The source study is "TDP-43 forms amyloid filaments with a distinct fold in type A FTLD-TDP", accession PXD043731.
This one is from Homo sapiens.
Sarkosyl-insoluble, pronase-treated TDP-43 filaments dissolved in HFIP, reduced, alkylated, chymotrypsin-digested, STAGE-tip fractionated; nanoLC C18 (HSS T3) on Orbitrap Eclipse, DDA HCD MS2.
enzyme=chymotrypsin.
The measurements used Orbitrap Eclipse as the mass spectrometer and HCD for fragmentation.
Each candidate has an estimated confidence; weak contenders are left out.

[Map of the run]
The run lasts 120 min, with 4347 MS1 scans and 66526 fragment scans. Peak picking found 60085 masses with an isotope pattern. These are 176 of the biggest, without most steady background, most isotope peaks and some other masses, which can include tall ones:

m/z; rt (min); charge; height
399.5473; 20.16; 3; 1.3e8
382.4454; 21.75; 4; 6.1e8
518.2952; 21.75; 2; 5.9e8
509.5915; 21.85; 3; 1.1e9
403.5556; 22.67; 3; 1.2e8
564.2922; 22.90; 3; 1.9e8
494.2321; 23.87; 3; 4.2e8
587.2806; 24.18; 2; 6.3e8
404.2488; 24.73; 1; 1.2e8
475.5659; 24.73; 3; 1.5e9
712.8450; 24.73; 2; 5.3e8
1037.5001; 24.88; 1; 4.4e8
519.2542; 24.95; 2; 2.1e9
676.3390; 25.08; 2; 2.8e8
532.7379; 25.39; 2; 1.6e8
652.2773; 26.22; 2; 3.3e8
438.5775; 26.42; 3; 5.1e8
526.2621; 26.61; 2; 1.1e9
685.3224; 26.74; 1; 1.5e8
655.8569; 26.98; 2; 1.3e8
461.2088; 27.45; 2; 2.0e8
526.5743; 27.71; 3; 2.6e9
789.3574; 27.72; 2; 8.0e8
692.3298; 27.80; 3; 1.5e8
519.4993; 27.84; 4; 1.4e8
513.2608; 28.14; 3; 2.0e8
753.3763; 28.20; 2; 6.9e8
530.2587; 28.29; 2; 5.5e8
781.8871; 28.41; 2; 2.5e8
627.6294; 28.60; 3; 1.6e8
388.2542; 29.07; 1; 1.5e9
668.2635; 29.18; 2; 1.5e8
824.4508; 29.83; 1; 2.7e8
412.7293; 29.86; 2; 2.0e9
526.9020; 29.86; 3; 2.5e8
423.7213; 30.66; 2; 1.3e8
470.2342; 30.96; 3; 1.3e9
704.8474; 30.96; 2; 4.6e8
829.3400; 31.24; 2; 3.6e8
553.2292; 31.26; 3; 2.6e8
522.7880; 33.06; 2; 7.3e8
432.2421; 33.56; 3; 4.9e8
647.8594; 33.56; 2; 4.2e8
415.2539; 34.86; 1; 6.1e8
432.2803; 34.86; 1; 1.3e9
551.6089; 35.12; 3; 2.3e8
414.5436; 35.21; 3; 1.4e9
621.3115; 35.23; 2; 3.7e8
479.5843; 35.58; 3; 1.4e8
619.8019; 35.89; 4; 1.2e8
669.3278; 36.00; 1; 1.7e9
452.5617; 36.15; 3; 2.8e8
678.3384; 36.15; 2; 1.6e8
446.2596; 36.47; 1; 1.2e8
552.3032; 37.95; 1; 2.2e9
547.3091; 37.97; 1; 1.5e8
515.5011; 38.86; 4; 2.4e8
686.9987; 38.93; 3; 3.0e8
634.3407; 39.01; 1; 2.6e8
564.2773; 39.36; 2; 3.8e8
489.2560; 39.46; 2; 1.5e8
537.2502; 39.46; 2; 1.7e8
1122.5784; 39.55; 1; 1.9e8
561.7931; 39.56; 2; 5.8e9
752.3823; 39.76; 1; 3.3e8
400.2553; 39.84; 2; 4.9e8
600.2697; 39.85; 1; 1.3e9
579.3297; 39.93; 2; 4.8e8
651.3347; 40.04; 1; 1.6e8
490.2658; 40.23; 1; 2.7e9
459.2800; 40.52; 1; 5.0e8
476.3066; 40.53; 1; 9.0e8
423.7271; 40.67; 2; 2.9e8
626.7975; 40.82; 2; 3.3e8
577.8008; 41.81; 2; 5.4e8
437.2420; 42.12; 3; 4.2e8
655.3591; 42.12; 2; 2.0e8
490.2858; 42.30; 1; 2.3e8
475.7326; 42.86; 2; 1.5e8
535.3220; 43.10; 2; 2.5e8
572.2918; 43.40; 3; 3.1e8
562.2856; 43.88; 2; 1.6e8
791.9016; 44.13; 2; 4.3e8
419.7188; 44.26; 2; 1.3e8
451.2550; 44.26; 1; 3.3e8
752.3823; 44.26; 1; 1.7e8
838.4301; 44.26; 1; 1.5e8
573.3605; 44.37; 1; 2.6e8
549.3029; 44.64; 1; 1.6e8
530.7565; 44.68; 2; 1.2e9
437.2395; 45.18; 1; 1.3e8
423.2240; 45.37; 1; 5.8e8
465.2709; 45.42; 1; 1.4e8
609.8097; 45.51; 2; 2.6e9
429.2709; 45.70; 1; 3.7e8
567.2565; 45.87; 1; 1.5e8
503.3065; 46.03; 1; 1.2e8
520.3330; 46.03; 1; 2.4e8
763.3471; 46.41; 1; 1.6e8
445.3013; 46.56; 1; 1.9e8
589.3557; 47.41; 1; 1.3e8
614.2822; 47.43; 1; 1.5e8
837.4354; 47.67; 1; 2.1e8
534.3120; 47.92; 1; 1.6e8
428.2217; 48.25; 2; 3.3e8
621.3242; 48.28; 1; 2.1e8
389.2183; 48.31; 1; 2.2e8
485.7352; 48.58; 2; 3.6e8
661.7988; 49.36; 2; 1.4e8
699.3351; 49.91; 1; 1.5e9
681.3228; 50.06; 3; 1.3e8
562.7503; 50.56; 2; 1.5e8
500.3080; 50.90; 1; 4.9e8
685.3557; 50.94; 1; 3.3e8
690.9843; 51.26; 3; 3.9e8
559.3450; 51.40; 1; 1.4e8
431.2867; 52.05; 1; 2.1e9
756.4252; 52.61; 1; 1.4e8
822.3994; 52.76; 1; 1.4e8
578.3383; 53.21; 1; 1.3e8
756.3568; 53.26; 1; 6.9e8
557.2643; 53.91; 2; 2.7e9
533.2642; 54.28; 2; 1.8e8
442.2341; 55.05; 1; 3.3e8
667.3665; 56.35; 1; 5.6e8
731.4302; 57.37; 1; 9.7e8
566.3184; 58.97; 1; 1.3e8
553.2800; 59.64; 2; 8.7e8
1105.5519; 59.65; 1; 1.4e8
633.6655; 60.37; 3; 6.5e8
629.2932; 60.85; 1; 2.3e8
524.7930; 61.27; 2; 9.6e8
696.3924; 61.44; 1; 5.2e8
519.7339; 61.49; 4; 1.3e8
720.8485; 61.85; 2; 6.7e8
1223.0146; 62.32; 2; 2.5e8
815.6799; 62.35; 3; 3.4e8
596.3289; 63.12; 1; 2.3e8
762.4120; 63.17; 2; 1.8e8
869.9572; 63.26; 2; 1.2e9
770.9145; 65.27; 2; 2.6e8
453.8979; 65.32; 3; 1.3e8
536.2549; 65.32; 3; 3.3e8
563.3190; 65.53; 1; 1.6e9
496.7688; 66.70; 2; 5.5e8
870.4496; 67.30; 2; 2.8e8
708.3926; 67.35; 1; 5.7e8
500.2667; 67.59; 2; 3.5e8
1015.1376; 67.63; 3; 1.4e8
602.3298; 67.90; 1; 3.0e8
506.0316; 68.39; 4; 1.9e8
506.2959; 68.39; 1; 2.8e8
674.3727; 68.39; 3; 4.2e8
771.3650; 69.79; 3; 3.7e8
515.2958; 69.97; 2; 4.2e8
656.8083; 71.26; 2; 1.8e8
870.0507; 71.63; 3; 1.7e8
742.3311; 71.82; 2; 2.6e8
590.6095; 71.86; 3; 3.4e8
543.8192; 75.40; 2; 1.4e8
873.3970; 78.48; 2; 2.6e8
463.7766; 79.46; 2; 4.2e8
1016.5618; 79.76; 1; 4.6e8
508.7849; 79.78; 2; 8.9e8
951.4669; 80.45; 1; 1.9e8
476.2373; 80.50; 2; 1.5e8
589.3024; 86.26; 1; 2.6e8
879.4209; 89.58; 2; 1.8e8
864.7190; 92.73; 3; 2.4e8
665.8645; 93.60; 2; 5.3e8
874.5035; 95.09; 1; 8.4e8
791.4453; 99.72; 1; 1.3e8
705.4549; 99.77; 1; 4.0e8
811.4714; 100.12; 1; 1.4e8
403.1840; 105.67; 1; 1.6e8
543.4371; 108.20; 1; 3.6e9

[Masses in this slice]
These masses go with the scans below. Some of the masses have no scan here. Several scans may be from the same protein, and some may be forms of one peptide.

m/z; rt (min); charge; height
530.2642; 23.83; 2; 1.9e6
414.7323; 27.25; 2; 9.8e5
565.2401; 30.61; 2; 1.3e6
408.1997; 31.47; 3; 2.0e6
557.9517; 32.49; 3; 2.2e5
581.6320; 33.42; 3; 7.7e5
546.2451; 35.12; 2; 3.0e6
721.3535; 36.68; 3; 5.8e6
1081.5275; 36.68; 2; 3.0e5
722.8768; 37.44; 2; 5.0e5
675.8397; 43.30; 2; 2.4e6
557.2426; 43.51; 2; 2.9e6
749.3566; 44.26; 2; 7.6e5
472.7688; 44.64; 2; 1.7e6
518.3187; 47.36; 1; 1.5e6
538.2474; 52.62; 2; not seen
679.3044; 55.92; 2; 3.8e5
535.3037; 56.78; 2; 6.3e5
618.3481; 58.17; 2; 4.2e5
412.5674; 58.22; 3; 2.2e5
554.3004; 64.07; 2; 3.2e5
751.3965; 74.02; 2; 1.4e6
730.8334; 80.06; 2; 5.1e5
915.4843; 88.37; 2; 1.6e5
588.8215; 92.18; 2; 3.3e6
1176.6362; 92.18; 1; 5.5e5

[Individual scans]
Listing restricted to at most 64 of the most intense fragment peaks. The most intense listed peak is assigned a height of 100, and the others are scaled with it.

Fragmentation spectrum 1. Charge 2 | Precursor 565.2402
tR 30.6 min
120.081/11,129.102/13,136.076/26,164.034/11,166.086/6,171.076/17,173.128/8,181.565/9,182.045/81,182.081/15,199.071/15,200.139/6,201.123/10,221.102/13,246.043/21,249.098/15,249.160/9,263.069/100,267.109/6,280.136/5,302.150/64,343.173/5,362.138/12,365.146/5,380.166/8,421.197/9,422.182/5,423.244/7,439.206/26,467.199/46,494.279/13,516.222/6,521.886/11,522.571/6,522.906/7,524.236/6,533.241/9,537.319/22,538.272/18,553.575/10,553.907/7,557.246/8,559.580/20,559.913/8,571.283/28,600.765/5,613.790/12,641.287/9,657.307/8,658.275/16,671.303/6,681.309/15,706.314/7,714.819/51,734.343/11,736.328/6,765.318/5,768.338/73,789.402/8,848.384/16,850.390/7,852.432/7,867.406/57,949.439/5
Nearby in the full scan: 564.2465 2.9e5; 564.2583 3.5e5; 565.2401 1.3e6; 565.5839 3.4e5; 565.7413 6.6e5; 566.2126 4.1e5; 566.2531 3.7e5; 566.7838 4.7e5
Peak assignments:
302.150 → y2
439.206 → y3
681.309 → y5
768.338 → y6
867.406 → y7
263.069 → b2
362.138 → b3
421.197 → y3-H2O
850.390 → y7-NH3
199.071 → b2-CH4SO
533.241 → prec-CH4SO^2+
380.166 → int. NQH
467.199 → int. SNQH
Sequence: DM[+15.9949]VSNQHPW
How sure: very high
Source protein: Glutamine synthetase (GLUL, P15104)

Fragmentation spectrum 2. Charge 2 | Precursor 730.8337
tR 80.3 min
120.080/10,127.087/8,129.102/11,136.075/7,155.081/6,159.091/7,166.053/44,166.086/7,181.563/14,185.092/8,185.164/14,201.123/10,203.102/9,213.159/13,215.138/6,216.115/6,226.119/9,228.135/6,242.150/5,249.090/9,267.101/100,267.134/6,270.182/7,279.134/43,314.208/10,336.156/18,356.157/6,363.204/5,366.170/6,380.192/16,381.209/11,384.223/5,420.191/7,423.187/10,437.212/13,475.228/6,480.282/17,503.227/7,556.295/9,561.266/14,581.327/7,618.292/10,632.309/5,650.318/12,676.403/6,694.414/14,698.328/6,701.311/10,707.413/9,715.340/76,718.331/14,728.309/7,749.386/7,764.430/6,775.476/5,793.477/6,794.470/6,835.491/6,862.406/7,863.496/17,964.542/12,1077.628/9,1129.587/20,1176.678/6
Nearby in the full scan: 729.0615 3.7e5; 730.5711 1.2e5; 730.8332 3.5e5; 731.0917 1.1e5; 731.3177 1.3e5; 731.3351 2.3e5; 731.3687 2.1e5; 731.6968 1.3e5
Peak assignments:
279.134 → y2
336.156 → y3
561.266 → y5
618.292 → y6
715.340 → y7
862.406 → y8
728.309 → b7-H2O
216.115 → a2
356.157 → int. PSNG
380.192 → int. PGPQ
437.212 → int. PGPQG
503.227 → int. PSNGF
120.080 → imm(F)
136.075 → imm(Y)
159.091 → imm(W)
Sequence: GWPSNGFPGPQGPY
How sure: high
Source protein: Glutamine synthetase (GLUL, P15104)

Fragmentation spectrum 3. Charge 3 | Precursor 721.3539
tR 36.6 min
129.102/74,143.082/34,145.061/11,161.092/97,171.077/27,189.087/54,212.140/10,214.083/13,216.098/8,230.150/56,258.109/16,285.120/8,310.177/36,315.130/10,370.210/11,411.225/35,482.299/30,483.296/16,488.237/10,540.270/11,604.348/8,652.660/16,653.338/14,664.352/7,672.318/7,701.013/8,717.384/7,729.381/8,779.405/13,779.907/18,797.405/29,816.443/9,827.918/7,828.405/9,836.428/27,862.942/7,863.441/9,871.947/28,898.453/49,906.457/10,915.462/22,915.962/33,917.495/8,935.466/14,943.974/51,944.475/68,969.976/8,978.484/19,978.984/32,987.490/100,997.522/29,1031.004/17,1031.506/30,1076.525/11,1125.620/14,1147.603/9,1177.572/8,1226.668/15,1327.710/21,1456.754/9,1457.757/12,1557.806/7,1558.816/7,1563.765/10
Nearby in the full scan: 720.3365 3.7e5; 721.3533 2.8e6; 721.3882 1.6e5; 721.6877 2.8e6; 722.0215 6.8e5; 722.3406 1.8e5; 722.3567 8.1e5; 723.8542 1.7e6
Peak assignments:
310.177 → y2
411.225 → y3
540.270 → y4
797.405 → y7
898.453 → y8
997.522 → y9
1125.620 → y10
1226.668 → y11
1327.710 → y12
1456.754 → y13
1557.806 → y14
779.405 → y14^2+
836.428 → y15^2+
871.947 → y16^2+
915.462 → y17^2+
943.974 → y18^2+
987.490 → y19^2+
1031.004 → y20^2+
189.087 → b2
827.918 → y15-NH3^2+
862.942 → y16-H2O^2+
863.441 → y16-NH3^2+
906.457 → y17-H2O^2+
935.466 → y18-NH3^2+
978.484 → y19-H2O^2+
978.984 → y19-NH3^2+
171.077 → b2-H2O
258.109 → b3-H2O
315.130 → b4-H2O
161.092 → a2
145.061 → int. SG
212.140 → int. TK-H2O
216.098 → int. NT
230.150 → int. TK
779.907 → y14^2+ M+1
915.962 → y17^2+ M+1
944.475 → y18^2+ M+1
1031.506 → y20^2+ M+1
1457.757 → y13 M+1
1558.816 → y14 M+1
Sequence: TSSGSANTETTKVTGSLETKY
How sure: very high
Source protein: Non-selective voltage-gated ion channel VDAC1 (VDAC1, P21796)

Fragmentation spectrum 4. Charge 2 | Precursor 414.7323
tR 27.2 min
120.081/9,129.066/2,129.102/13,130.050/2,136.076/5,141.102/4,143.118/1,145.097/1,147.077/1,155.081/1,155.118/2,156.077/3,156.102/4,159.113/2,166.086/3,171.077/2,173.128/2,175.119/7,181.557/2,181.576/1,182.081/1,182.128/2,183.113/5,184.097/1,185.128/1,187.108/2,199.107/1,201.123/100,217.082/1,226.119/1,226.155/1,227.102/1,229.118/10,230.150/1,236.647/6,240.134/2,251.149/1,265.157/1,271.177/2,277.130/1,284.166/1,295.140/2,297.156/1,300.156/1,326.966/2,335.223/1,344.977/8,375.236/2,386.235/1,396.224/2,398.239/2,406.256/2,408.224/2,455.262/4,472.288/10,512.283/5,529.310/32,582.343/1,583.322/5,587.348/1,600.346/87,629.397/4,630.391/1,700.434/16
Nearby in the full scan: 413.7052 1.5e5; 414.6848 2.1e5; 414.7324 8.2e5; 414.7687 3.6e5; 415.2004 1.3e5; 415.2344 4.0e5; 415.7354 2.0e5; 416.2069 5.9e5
Peak assignments:
175.119 → y1
375.236 → y3
472.288 → y4
236.647 → y4^2+
529.310 → y5
265.157 → y5^2+
600.346 → y6
229.118 → b2
300.156 → b3
271.177 → y2-NH3
455.262 → y4-NH3
512.283 → y5-NH3
583.322 → y6-NH3
201.123 → a2
129.066 → int. AG
155.081 → int. GP
185.128 → int. IA
226.119 → int. AGP
Sequence: DIAGPSIR
How sure: very high
Source protein: Non-selective voltage-gated ion channel VDAC1 (VDAC1, P21796)

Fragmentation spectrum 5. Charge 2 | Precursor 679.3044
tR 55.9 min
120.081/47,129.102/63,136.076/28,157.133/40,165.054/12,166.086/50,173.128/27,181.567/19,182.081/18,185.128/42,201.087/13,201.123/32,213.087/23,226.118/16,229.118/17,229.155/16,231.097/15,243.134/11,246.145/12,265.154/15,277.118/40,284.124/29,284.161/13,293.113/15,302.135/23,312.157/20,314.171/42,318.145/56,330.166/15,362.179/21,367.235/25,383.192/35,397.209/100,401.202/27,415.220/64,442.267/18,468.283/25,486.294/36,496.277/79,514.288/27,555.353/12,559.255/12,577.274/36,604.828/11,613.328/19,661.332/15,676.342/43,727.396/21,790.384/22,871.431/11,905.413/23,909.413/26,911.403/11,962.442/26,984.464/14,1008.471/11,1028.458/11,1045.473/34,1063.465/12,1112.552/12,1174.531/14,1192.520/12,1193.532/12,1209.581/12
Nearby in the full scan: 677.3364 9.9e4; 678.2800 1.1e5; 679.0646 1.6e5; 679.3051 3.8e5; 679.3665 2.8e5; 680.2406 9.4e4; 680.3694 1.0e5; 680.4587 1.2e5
Peak assignments:
166.086 → y1
362.179 → b3
577.274 → b5
676.342 → b6
790.384 → b7
905.413 → b8
962.442 → b9
1063.465 → b10
1192.520 → b11
277.118 → y2-H2O
559.255 → b5-H2O
330.166 → b6-NH3^2+
1045.473 → b10-H2O
120.081 → imm(F)
1193.532 → b11 M+1
Sequence: [-17.0265]-QLHTNVNDGTEF
How sure: very high
Source protein: Non-selective voltage-gated ion channel VDAC1 (VDAC1, P21796) (or a close relative)

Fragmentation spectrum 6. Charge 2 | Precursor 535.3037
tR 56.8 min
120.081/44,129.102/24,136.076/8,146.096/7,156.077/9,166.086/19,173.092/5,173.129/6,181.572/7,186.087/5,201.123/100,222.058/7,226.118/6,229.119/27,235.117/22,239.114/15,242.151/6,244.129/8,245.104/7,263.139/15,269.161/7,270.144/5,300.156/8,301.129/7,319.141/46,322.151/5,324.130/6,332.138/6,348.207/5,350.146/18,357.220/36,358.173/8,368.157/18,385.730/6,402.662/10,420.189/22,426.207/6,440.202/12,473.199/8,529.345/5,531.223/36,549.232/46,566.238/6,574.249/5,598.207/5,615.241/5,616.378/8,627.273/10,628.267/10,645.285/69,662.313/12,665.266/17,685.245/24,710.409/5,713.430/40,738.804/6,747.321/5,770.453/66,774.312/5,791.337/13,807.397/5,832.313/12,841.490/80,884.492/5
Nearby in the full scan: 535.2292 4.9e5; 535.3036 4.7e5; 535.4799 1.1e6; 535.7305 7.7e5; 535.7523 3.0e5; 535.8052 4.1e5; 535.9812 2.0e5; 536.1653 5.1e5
Relative to scan 4, this peptide measures about 241.14 Da heavier. Recurring here: that scan's b2 and b3. Moved by the same mass, divided by the ion's charge: that scan's y3 to 616.378 (y6 here), y4 to 713.430 (y7 here), y4^2+ to 357.220 (y7^2+ here), y5 to 770.453 (y8 here), y5^2+ to 385.730 (y8^2+ here).
Peak assignments:
529.345 → y5
616.378 → y6
713.430 → y7
357.220 → y7^2+
770.453 → y8
385.730 → y8^2+
841.490 → y9
229.119 → b2
300.156 → b3
242.151 → y3-H2O
201.123 → a2
226.118 → int. AGP
Sequence: DIAGPSIRGAL
How sure: very high
Source protein: Non-selective voltage-gated ion channel VDAC1 (VDAC1, P21796)

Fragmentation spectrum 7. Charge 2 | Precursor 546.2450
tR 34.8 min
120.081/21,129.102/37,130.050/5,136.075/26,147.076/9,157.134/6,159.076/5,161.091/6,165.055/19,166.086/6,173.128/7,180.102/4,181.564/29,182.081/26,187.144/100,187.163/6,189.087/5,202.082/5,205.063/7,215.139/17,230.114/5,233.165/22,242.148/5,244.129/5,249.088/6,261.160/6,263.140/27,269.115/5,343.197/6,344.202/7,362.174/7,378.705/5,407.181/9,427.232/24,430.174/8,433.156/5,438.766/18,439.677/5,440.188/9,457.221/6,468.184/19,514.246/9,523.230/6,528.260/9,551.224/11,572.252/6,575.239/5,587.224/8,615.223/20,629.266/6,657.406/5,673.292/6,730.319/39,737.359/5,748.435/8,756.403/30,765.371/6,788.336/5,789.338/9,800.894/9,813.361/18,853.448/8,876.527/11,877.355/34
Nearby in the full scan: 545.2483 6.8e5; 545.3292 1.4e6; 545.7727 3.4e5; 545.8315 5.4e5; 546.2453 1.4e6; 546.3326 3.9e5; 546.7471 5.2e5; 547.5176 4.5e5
Peak assignments:
166.086 → y1
263.140 → y2
457.221 → y4
572.252 → y5
673.292 → y6
730.319 → y7
877.355 → y8
215.139 → b2
362.174 → b3
430.174 → y8-H2O^2+
187.144 → a2
514.246 → prec-CH4SO^2+
120.081 → imm(F)
Sequence: TLM[+15.9949]GTDGHPF
How sure: very high
Source protein: Glutamine synthetase (GLUL, P15104)

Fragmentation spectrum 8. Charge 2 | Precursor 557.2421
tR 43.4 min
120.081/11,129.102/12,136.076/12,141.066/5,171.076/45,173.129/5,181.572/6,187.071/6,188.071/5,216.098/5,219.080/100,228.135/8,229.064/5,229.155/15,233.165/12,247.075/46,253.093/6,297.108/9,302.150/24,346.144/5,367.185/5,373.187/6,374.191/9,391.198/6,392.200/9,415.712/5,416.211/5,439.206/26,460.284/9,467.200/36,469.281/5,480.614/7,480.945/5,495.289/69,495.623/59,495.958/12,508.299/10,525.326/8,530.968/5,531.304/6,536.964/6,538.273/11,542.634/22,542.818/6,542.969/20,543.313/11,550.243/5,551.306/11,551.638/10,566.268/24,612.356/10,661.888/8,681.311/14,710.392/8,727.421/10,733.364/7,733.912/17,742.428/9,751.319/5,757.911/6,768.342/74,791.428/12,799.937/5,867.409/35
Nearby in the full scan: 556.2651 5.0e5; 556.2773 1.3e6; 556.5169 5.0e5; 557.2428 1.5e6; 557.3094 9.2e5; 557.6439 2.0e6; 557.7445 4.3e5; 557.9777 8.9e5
Compared with scan 1, the neutral mass is about 16.00 Da lighter. Recurring here: that scan's y2, y3, y5, y6 and y7. Moved by the same mass: scan 1's b2 to 247.075, b3 to 346.144.
Peak assignments:
302.150 → y2
439.206 → y3
681.311 → y5
768.342 → y6
867.409 → y7
247.075 → b2
346.144 → b3
550.243 → y4-NH3
751.319 → y6-NH3
229.064 → b2-H2O
219.080 → a2
467.200 → int. SNQH
Sequence: DMVSNQHPW
How sure: very high
Source protein: Glutamine synthetase (GLUL, P15104)

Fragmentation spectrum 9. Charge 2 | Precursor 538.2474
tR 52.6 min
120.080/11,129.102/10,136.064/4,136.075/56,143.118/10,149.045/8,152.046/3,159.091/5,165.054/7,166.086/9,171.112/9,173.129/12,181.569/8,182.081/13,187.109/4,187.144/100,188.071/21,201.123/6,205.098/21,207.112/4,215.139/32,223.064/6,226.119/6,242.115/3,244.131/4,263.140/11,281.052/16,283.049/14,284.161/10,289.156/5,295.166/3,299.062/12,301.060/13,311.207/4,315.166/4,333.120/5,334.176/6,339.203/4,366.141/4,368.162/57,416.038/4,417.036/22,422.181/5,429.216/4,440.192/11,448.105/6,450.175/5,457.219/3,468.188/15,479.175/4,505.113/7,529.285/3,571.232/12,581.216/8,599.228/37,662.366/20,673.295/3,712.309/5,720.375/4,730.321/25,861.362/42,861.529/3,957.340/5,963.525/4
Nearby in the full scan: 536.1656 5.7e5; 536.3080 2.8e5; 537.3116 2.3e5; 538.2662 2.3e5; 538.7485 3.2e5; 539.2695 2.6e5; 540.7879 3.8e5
Relative to scan 7, this peptide measures about 16.00 Da lighter. The peaks in common include that scan's b2, y1, y2, y4, y6 and y7. Shifted by that mass: scan 7's y8 to 861.362.
Peak assignments:
166.086 → y1
263.140 → y2
457.219 → y4
673.295 → y6
730.321 → y7
861.362 → y8
215.139 → b2
712.309 → y7-H2O
422.181 → y8-H2O^2+
187.144 → a2
120.080 → imm(F)
Sequence: TLMGTDGHPF
How sure: very high
Source protein: Glutamine synthetase (GLUL, P15104)

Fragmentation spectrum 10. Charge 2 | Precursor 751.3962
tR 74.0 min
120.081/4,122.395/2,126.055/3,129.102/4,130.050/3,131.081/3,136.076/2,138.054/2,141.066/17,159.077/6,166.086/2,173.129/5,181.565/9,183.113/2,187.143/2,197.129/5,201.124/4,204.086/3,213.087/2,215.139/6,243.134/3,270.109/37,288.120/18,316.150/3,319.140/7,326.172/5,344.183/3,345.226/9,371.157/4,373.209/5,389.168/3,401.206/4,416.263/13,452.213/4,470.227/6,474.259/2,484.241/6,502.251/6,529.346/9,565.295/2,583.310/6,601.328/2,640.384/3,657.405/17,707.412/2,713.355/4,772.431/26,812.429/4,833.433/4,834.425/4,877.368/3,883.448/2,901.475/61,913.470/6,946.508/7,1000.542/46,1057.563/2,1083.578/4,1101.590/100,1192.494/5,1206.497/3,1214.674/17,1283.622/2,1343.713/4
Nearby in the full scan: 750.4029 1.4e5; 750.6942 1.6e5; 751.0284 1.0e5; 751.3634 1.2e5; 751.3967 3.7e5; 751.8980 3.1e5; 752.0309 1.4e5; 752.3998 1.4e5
Peak assignments:
345.226 → y3
416.263 → y4
529.346 → y5
657.405 → y6
772.431 → y7
901.475 → y8
1000.542 → y9
1101.590 → y10
1214.674 → y11
1343.713 → y12
159.077 → b2
288.120 → b3
401.206 → b4
502.251 → b5
640.384 → y6-NH3
1083.578 → y10-H2O
141.066 → b2-H2O
270.109 → b3-H2O
484.241 → b5-H2O
583.310 → b6-H2O
131.081 → a2
373.209 → a4
474.259 → a5
173.129 → int. TV-CO
183.113 → int. TV-H2O
187.143 → int. IT-CO
197.129 → int. IT-H2O
201.124 → int. TV
215.139 → int. IT
243.134 → int. EI
326.172 → int. TEI-H2O
344.183 → int. TEI
Sequence: GTEITVEDQLARGL
How sure: very high
Source protein: Non-selective voltage-gated ion channel VDAC1 (VDAC1, P21796)

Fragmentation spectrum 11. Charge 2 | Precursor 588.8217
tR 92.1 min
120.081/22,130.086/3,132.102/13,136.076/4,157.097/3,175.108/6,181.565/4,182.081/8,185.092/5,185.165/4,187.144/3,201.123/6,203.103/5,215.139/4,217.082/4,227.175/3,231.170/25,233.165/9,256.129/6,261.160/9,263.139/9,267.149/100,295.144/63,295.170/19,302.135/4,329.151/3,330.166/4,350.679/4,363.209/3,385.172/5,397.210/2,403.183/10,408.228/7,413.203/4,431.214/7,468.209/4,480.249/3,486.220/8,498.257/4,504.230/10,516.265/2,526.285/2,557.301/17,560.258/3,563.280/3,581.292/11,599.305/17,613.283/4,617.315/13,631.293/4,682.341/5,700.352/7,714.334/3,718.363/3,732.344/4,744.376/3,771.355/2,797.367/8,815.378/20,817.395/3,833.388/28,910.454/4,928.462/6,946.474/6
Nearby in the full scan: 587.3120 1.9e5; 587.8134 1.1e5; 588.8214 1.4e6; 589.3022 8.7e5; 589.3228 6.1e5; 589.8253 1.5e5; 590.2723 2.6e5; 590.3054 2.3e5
Peak assignments:
132.102 → y1
231.170 → y2
203.103 → b2
403.183 → b4
504.230 → b5
617.315 → b6
718.363 → b7
833.388 → b8
946.474 → b9
185.092 → b2-H2O
256.129 → b3-H2O
385.172 → b4-H2O
486.220 → b5-H2O
599.305 → b6-H2O
700.352 → b7-H2O
815.378 → b8-H2O
928.462 → b9-H2O
175.108 → a2
302.135 → int. TAE
330.166 → int. LTD
431.214 → int. TLTD
Sequence: TTAETLTDIVL
How sure: very high
Source protein: Receptor expression-enhancing protein 2 (REEP2, Q9BRK0)

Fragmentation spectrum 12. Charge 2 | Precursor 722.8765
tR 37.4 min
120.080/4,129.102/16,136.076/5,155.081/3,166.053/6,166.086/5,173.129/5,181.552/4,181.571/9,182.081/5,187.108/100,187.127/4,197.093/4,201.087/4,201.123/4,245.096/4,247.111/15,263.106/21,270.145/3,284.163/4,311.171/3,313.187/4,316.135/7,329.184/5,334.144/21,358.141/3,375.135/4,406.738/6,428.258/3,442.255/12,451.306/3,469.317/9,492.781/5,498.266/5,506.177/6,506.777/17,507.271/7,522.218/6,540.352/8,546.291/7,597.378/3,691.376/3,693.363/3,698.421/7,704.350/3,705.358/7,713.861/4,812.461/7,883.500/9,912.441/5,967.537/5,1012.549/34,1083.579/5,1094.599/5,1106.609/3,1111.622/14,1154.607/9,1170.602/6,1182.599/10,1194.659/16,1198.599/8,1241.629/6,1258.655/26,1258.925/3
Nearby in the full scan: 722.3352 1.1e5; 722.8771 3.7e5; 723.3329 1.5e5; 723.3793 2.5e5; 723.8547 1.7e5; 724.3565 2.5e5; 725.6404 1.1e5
Peak assignments:
187.108 → y2
334.144 → y3
469.317 → b5
540.352 → b6
597.378 → b7
698.421 → b8
812.461 → b9
406.738 → b9^2+
883.500 → b10
442.255 → b10^2+
1012.549 → b11
506.777 → b11^2+
1111.622 → b12
1258.655 → b13
270.145 → y3-CH4SO
316.135 → y3-H2O
912.441 → y10-CH4SO
451.306 → b5-H2O
498.266 → b11-NH3^2+
1094.599 → b12-NH3
1194.659 → b13-CH4SO
1241.629 → b13-NH3
201.087 → int. AE
245.096 → int. M[+15.9949]P
247.111 → int. VM[+15.9949]
Sequence: AGVKIAGTNAEVM[+15.9949]PA
How sure: very high
Source protein: Glutamine synthetase (GLUL, P15104)

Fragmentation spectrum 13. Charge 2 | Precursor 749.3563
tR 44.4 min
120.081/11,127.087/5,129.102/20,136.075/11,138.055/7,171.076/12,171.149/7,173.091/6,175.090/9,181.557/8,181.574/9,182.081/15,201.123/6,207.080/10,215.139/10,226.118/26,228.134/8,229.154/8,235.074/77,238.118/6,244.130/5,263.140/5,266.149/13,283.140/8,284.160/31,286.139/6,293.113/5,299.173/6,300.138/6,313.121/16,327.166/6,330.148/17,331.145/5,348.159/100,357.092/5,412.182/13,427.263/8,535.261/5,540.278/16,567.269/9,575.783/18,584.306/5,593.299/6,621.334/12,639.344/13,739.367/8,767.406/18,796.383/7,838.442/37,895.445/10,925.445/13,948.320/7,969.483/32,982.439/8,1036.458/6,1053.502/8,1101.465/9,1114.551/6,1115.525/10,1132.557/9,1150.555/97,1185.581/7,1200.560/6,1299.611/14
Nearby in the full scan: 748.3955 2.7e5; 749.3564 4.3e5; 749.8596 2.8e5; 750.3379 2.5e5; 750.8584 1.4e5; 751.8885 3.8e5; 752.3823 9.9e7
Peak assignments:
182.081 → y1
313.121 → y2
925.445 → y8
1053.502 → y9
1150.555 → y10
575.783 → y10^2+
235.074 → b2
348.159 → b3
1114.551 → b10
1185.581 → b11
593.299 → b11^2+
567.269 → y10-NH3^2+
171.076 → b2-CH4SO
284.160 → b3-CH4SO
330.148 → b3-H2O
1299.611 → b12-NH3
207.080 → a2
201.123 → int. SL
226.118 → int. PQ
228.134 → int. VQ
283.140 → int. PQG
299.173 → int. VQA
331.145 → int. QAM
412.182 → int. PQGE
427.263 → int. KVQA
540.278 → int. PQGEK
639.344 → int. PQGEKV
136.075 → imm(Y)
Sequence: M[+15.9949]SLPQGEKVQAMY
How sure: very high
Source protein: Glutamine synthetase (GLUL, P15104)

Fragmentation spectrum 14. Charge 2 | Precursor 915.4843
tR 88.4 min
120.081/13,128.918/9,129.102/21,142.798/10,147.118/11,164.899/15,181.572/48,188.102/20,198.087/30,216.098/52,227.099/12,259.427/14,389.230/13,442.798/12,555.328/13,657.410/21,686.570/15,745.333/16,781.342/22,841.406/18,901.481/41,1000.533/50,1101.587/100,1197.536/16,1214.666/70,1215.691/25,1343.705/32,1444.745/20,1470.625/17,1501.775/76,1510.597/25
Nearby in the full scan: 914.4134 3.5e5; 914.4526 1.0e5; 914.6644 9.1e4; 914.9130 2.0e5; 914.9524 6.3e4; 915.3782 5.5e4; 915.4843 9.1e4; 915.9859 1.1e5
Against scan 10, the neutral mass is about 328.18 Da heavier. Shared peaks include scan 10's y6, y8, y9, y10, y11 and y12.
Peak assignments:
657.410 → y6
901.481 → y8
1000.533 → y9
1101.587 → y10
1214.666 → y11
1343.705 → y12
1444.745 → y13
1501.775 → y14
216.098 → b2
198.087 → b2-H2O
841.406 → b16-NH3^2+
188.102 → a2
Sequence: NTLGTEITVEDQLARGL
How sure: very high
Source protein: Non-selective voltage-gated ion channel VDAC1 (VDAC1, P21796)

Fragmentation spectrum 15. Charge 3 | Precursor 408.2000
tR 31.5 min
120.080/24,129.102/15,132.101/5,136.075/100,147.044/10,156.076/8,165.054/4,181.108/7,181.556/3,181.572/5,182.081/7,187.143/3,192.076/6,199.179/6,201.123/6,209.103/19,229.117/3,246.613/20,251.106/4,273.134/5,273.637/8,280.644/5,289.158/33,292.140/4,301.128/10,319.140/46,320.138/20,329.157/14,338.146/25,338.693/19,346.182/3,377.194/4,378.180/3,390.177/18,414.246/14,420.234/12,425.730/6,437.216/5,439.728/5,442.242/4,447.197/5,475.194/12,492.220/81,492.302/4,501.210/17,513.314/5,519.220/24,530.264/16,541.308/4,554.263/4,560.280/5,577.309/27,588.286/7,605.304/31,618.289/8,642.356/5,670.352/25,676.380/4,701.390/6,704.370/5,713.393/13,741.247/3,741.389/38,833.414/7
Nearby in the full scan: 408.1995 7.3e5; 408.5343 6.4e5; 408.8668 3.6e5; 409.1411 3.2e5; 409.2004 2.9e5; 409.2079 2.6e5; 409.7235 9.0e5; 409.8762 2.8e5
Peak assignments:
182.081 → y1
319.140 → y2
390.177 → y3
519.220 → y4
618.289 → y5
530.264 → y9^2+
377.194 → b3
492.220 → b4
246.613 → b4^2+
605.304 → b5
704.370 → b6
833.414 → b7
301.128 → y2-H2O
501.210 → y4-H2O
251.106 → y4-H2O^2+
475.194 → b4-NH3
577.309 → a5
676.380 → a6
181.108 → int. AH-CO
201.123 → int. DI-CO
209.103 → int. AH
229.117 → int. DI
320.138 → int. EAH-H2O
329.157 → int. GRD
338.146 → int. EAH
437.216 → int. VEAH
442.242 → int. GRDI
136.075 → imm(Y)
Sequence: YGRDIVEAHY
How sure: very high
Source protein: Glutamine synthetase (GLUL, P15104)

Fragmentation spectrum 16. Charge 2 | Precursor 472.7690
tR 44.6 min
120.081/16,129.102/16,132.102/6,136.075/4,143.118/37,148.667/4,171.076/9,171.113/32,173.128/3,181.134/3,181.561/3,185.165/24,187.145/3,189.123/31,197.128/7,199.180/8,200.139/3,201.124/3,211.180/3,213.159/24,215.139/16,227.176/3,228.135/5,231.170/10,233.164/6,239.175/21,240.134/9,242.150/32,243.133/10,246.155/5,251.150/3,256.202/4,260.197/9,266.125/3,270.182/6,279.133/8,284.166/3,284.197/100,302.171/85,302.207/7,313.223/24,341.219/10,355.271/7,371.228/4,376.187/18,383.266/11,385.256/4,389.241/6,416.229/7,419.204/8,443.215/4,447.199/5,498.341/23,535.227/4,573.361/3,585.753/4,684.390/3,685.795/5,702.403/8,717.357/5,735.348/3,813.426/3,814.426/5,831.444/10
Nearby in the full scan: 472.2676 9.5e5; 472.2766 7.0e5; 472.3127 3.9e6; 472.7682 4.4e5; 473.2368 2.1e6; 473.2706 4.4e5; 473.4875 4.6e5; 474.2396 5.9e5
Peak assignments:
132.102 → y1
260.197 → y2
389.241 → y3
573.361 → y5
702.403 → y6
831.444 → y7
416.229 → y7^2+
243.133 → b2
443.215 → b4
813.426 → b7
371.228 → y3-H2O
684.390 → y6-H2O
814.426 → y7-NH3
215.139 → a2
Sequence: IEEAIEKL
How sure: high
Source protein: Glutamine synthetase (GLUL, P15104)

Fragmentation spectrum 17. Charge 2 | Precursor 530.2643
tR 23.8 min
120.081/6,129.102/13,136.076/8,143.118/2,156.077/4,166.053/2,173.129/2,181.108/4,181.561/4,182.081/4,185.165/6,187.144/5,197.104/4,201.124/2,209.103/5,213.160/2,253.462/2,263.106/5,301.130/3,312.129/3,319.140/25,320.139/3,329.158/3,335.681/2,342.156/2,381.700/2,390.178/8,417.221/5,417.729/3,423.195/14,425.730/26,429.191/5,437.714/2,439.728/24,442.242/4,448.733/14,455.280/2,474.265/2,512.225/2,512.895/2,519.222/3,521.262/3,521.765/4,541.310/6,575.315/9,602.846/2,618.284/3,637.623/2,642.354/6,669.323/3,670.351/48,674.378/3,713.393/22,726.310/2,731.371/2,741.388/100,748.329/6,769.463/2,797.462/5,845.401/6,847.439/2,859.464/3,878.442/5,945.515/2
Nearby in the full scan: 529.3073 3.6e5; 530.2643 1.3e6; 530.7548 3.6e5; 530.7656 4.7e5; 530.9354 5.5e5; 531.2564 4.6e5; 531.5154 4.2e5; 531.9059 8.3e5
Compared with scan 15, the neutral mass is about 163.06 Da lighter. Shared peaks include that scan's y1, y2, y3, y4 and y5. Moved by the same mass: that scan's b4 to 329.158 (b3 here), b5 to 442.242 (b4 here), b6 to 541.310 (b5 here), b7 to 670.351 (b6 here).
Peak assignments:
182.081 → y1
319.140 → y2
390.178 → y3
519.222 → y4
618.284 → y5
731.371 → y6
329.158 → b3
442.242 → b4
541.310 → b5
670.351 → b6
335.681 → b6^2+
741.388 → b7
878.442 → b8
439.728 → b8^2+
301.130 → y2-H2O
197.104 → b2-NH3
312.129 → b3-NH3
642.354 → a6
713.393 → a7
521.262 → prec-H2O^2+
181.108 → int. AH-CO
185.165 → int. IV-CO
209.103 → int. AH
213.160 → int. IV
136.076 → imm(Y)
521.765 → prec-H2O^2+ M+1
Sequence: GRDIVEAHY
How sure: very high
Source protein: Glutamine synthetase (GLUL, P15104)

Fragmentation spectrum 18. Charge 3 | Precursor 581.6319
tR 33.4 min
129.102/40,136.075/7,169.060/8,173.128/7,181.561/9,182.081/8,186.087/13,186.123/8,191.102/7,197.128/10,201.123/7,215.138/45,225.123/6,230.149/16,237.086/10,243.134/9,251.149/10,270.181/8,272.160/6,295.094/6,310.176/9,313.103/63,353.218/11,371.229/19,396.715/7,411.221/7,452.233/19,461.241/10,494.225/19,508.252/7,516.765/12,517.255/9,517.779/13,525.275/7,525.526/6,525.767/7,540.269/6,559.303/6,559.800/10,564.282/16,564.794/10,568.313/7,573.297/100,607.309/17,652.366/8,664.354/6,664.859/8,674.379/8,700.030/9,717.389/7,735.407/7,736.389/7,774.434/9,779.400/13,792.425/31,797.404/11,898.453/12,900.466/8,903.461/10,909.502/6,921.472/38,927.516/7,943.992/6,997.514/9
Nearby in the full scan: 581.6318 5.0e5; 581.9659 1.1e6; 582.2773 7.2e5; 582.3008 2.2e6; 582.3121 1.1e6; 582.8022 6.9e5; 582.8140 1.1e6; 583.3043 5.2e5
Compared with scan 3, this peptide measures about 419.17 Da lighter. Shared peaks include scan 3's y2, y3, y4, y7, y8, y9 and y14^2+.
Peak assignments:
182.081 → y1
310.176 → y2
411.221 → y3
540.269 → y4
797.404 → y7
898.453 → y8
997.514 → y9
664.354 → y12^2+
779.400 → y14^2+
186.087 → b2
169.060 → b2-NH3
136.075 → imm(Y)
664.859 → y12^2+ M+1
Sequence: ANTETTKVTGSLETKY
How sure: high
Source protein: Non-selective voltage-gated ion channel VDAC1 (VDAC1, P21796)

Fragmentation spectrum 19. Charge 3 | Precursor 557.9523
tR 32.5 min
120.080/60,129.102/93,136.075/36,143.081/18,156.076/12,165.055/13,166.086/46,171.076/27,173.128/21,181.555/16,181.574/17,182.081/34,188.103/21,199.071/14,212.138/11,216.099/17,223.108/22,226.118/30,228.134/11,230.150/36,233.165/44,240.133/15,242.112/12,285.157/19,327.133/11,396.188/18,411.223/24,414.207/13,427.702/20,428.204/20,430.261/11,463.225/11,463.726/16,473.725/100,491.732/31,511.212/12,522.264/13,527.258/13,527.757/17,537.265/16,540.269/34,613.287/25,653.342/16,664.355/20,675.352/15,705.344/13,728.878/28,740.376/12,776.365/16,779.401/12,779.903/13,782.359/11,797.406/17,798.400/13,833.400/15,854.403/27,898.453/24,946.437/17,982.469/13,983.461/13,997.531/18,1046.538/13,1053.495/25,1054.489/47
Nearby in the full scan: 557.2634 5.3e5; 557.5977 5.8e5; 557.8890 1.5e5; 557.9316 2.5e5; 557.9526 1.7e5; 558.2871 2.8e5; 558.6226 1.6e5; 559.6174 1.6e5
Against scan 18, this peptide measures about 71.04 Da lighter. Recurring here: scan 18's y1, y3, y4, y7, y8, y9, y12^2+ and y14^2+.
Peak assignments:
182.081 → y1
411.223 → y3
540.269 → y4
653.342 → y5
740.376 → y6
797.406 → y7
898.453 → y8
997.531 → y9
664.355 → y12^2+
728.878 → y13^2+
779.401 → y14^2+
216.099 → b2
522.264 → y4-H2O
199.071 → b2-NH3
327.133 → b3-H2O
188.103 → a2
430.261 → int. TTKV
136.075 → imm(Y)
779.903 → y14^2+ M+1
Sequence: NTETTKVTGSLETKY
How sure: very high
Source protein: Non-selective voltage-gated ion channel VDAC1 (VDAC1, P21796)

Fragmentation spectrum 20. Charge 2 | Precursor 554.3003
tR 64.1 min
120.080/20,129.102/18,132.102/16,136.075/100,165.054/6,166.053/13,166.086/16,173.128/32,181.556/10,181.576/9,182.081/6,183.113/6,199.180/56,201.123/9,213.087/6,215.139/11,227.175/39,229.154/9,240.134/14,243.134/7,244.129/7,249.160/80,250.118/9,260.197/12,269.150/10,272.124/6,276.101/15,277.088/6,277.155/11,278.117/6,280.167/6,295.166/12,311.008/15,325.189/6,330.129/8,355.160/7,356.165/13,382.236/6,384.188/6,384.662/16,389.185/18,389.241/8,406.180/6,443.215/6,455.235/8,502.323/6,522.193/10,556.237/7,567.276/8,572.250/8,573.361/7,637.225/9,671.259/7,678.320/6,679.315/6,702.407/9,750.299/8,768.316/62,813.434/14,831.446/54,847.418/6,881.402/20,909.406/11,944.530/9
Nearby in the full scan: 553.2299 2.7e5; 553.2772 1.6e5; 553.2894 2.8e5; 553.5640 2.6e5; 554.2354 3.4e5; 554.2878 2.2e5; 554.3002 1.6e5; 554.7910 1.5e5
Against scan 16, the neutral mass is about 163.06 Da heavier. Shared peaks include scan 16's y1, y2, y3, y5, y6 and y7.
Peak assignments:
132.102 → y1
260.197 → y2
389.241 → y3
502.323 → y4
573.361 → y5
702.407 → y6
831.446 → y7
944.530 → y8
277.155 → b2
813.434 → y7-H2O
249.160 → a2
330.129 → int. EEA
443.215 → int. IEEA
136.075 → imm(Y)
Sequence: YIEEAIEKL
How sure: very high
Source protein: Glutamine synthetase (GLUL, P15104)

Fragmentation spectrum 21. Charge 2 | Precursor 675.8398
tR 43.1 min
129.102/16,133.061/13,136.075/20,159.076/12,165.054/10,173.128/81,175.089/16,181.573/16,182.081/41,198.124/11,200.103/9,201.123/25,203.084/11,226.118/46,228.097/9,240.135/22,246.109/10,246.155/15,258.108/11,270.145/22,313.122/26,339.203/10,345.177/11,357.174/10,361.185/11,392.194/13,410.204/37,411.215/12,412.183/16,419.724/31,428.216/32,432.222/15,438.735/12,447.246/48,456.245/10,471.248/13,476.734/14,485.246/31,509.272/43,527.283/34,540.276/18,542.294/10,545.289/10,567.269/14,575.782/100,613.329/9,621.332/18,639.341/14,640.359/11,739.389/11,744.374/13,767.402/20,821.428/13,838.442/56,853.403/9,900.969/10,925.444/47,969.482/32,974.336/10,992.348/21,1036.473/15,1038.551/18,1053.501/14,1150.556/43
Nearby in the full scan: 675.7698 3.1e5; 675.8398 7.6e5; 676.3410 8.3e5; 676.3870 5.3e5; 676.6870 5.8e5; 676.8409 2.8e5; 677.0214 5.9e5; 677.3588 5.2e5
Against scan 13, this peptide measures about 147.03 Da lighter. The peaks in common include that scan's y1, y2, y8, y9, y10 and y10^2+. Shifted by that mass: scan 13's b3 to 201.123 (b2 here), b11 to 1038.551 (b10 here).
Peak assignments:
182.081 → y1
313.122 → y2
925.444 → y8
1053.501 → y9
1150.556 → y10
575.782 → y10^2+
201.123 → b2
1038.551 → b10
1036.473 → y9-NH3
567.269 → y10-NH3^2+
173.128 → a2
339.203 → int. LPQ
412.183 → int. PQGE
540.276 → int. PQGEK
136.075 → imm(Y)
Sequence: SLPQGEKVQAMY
How sure: very high
Source protein: Glutamine synthetase (GLUL, P15104)

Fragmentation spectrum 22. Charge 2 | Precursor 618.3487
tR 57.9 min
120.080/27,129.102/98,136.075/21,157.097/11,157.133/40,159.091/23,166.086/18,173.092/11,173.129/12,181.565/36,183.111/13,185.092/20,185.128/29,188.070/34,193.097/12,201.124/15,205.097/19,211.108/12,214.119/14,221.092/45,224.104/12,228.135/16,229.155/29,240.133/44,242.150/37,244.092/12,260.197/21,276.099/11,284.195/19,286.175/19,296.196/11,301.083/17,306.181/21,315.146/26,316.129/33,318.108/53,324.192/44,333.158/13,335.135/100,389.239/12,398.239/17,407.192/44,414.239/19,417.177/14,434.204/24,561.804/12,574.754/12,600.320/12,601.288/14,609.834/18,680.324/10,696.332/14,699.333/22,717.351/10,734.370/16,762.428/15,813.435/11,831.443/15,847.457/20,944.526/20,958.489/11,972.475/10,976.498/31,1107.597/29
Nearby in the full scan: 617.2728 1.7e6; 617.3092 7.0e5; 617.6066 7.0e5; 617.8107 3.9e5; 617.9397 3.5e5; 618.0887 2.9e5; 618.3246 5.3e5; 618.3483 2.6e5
Relative to scan 20, this peptide measures about 128.10 Da heavier. The peaks in common include scan 20's y2, y3, y7 and y8.
Peak assignments:
260.197 → y2
389.239 → y3
831.443 → y7
944.526 → y8
1107.597 → y9
734.370 → b6
847.457 → b7
976.498 → b8
813.435 → y7-H2O
958.489 → b8-H2O
609.834 → prec-NH3^2+
136.075 → imm(Y)
Sequence: KYIEEAIEKL
How sure: very high
Source protein: Glutamine synthetase (GLUL, P15104)

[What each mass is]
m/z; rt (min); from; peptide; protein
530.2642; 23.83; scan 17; GRDIVEAHY; GLUL
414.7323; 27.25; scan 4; DIAGPSIR; VDAC1
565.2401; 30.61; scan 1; DM[+15.9949]VSNQHPW; GLUL
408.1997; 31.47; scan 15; YGRDIVEAHY; GLUL
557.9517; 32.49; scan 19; NTETTKVTGSLETKY; VDAC1
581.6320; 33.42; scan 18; ANTETTKVTGSLETKY; VDAC1
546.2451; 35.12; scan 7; TLM[+15.9949]GTDGHPF; GLUL
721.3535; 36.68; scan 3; TSSGSANTETTKVTGSLETKY; VDAC1
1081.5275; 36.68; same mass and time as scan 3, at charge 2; TSSGSANTETTKVTGSLETKY; VDAC1
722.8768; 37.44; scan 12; AGVKIAGTNAEVM[+15.9949]PA; GLUL
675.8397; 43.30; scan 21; SLPQGEKVQAMY; GLUL
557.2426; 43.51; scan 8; DMVSNQHPW; GLUL
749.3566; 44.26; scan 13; M[+15.9949]SLPQGEKVQAMY; GLUL
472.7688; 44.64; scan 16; IEEAIEKL; GLUL
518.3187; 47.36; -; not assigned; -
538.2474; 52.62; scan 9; TLMGTDGHPF; GLUL
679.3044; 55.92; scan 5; [-17.0265]-QLHTNVNDGTEF; VDAC1 (or a close relative)
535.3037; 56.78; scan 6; DIAGPSIRGAL; VDAC1
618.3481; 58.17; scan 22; KYIEEAIEKL; GLUL
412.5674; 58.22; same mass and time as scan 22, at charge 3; KYIEEAIEKL; GLUL
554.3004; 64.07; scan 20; YIEEAIEKL; GLUL
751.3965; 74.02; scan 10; GTEITVEDQLARGL; VDAC1
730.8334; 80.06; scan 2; GWPSNGFPGPQGPY; GLUL
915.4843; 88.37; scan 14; NTLGTEITVEDQLARGL; VDAC1
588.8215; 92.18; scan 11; TTAETLTDIVL; REEP2
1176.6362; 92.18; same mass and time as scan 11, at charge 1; TTAETLTDIVL; REEP2

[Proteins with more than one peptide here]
- Scans 1, 2, 7, 8, 9, 12, 13, 15, 16, 17, 20, 21 and 22: 11 peptides of Glutamine synthetase (GLUL, P15104). These scans cover residues 18-30, 122-130, 138-161, 171-180, 186-200 and 268-277 of its 373 residues.
- Scans 3, 4, 5, 6, 10, 14, 18 and 19: 8 peptides of Non-selective voltage-gated ion channel VDAC1 (VDAC1, P21796). These scans cover residues 42-62, 79-95, 132-142 and 179-190 of its 283 residues. 1 of the peptides could also come from a close relative.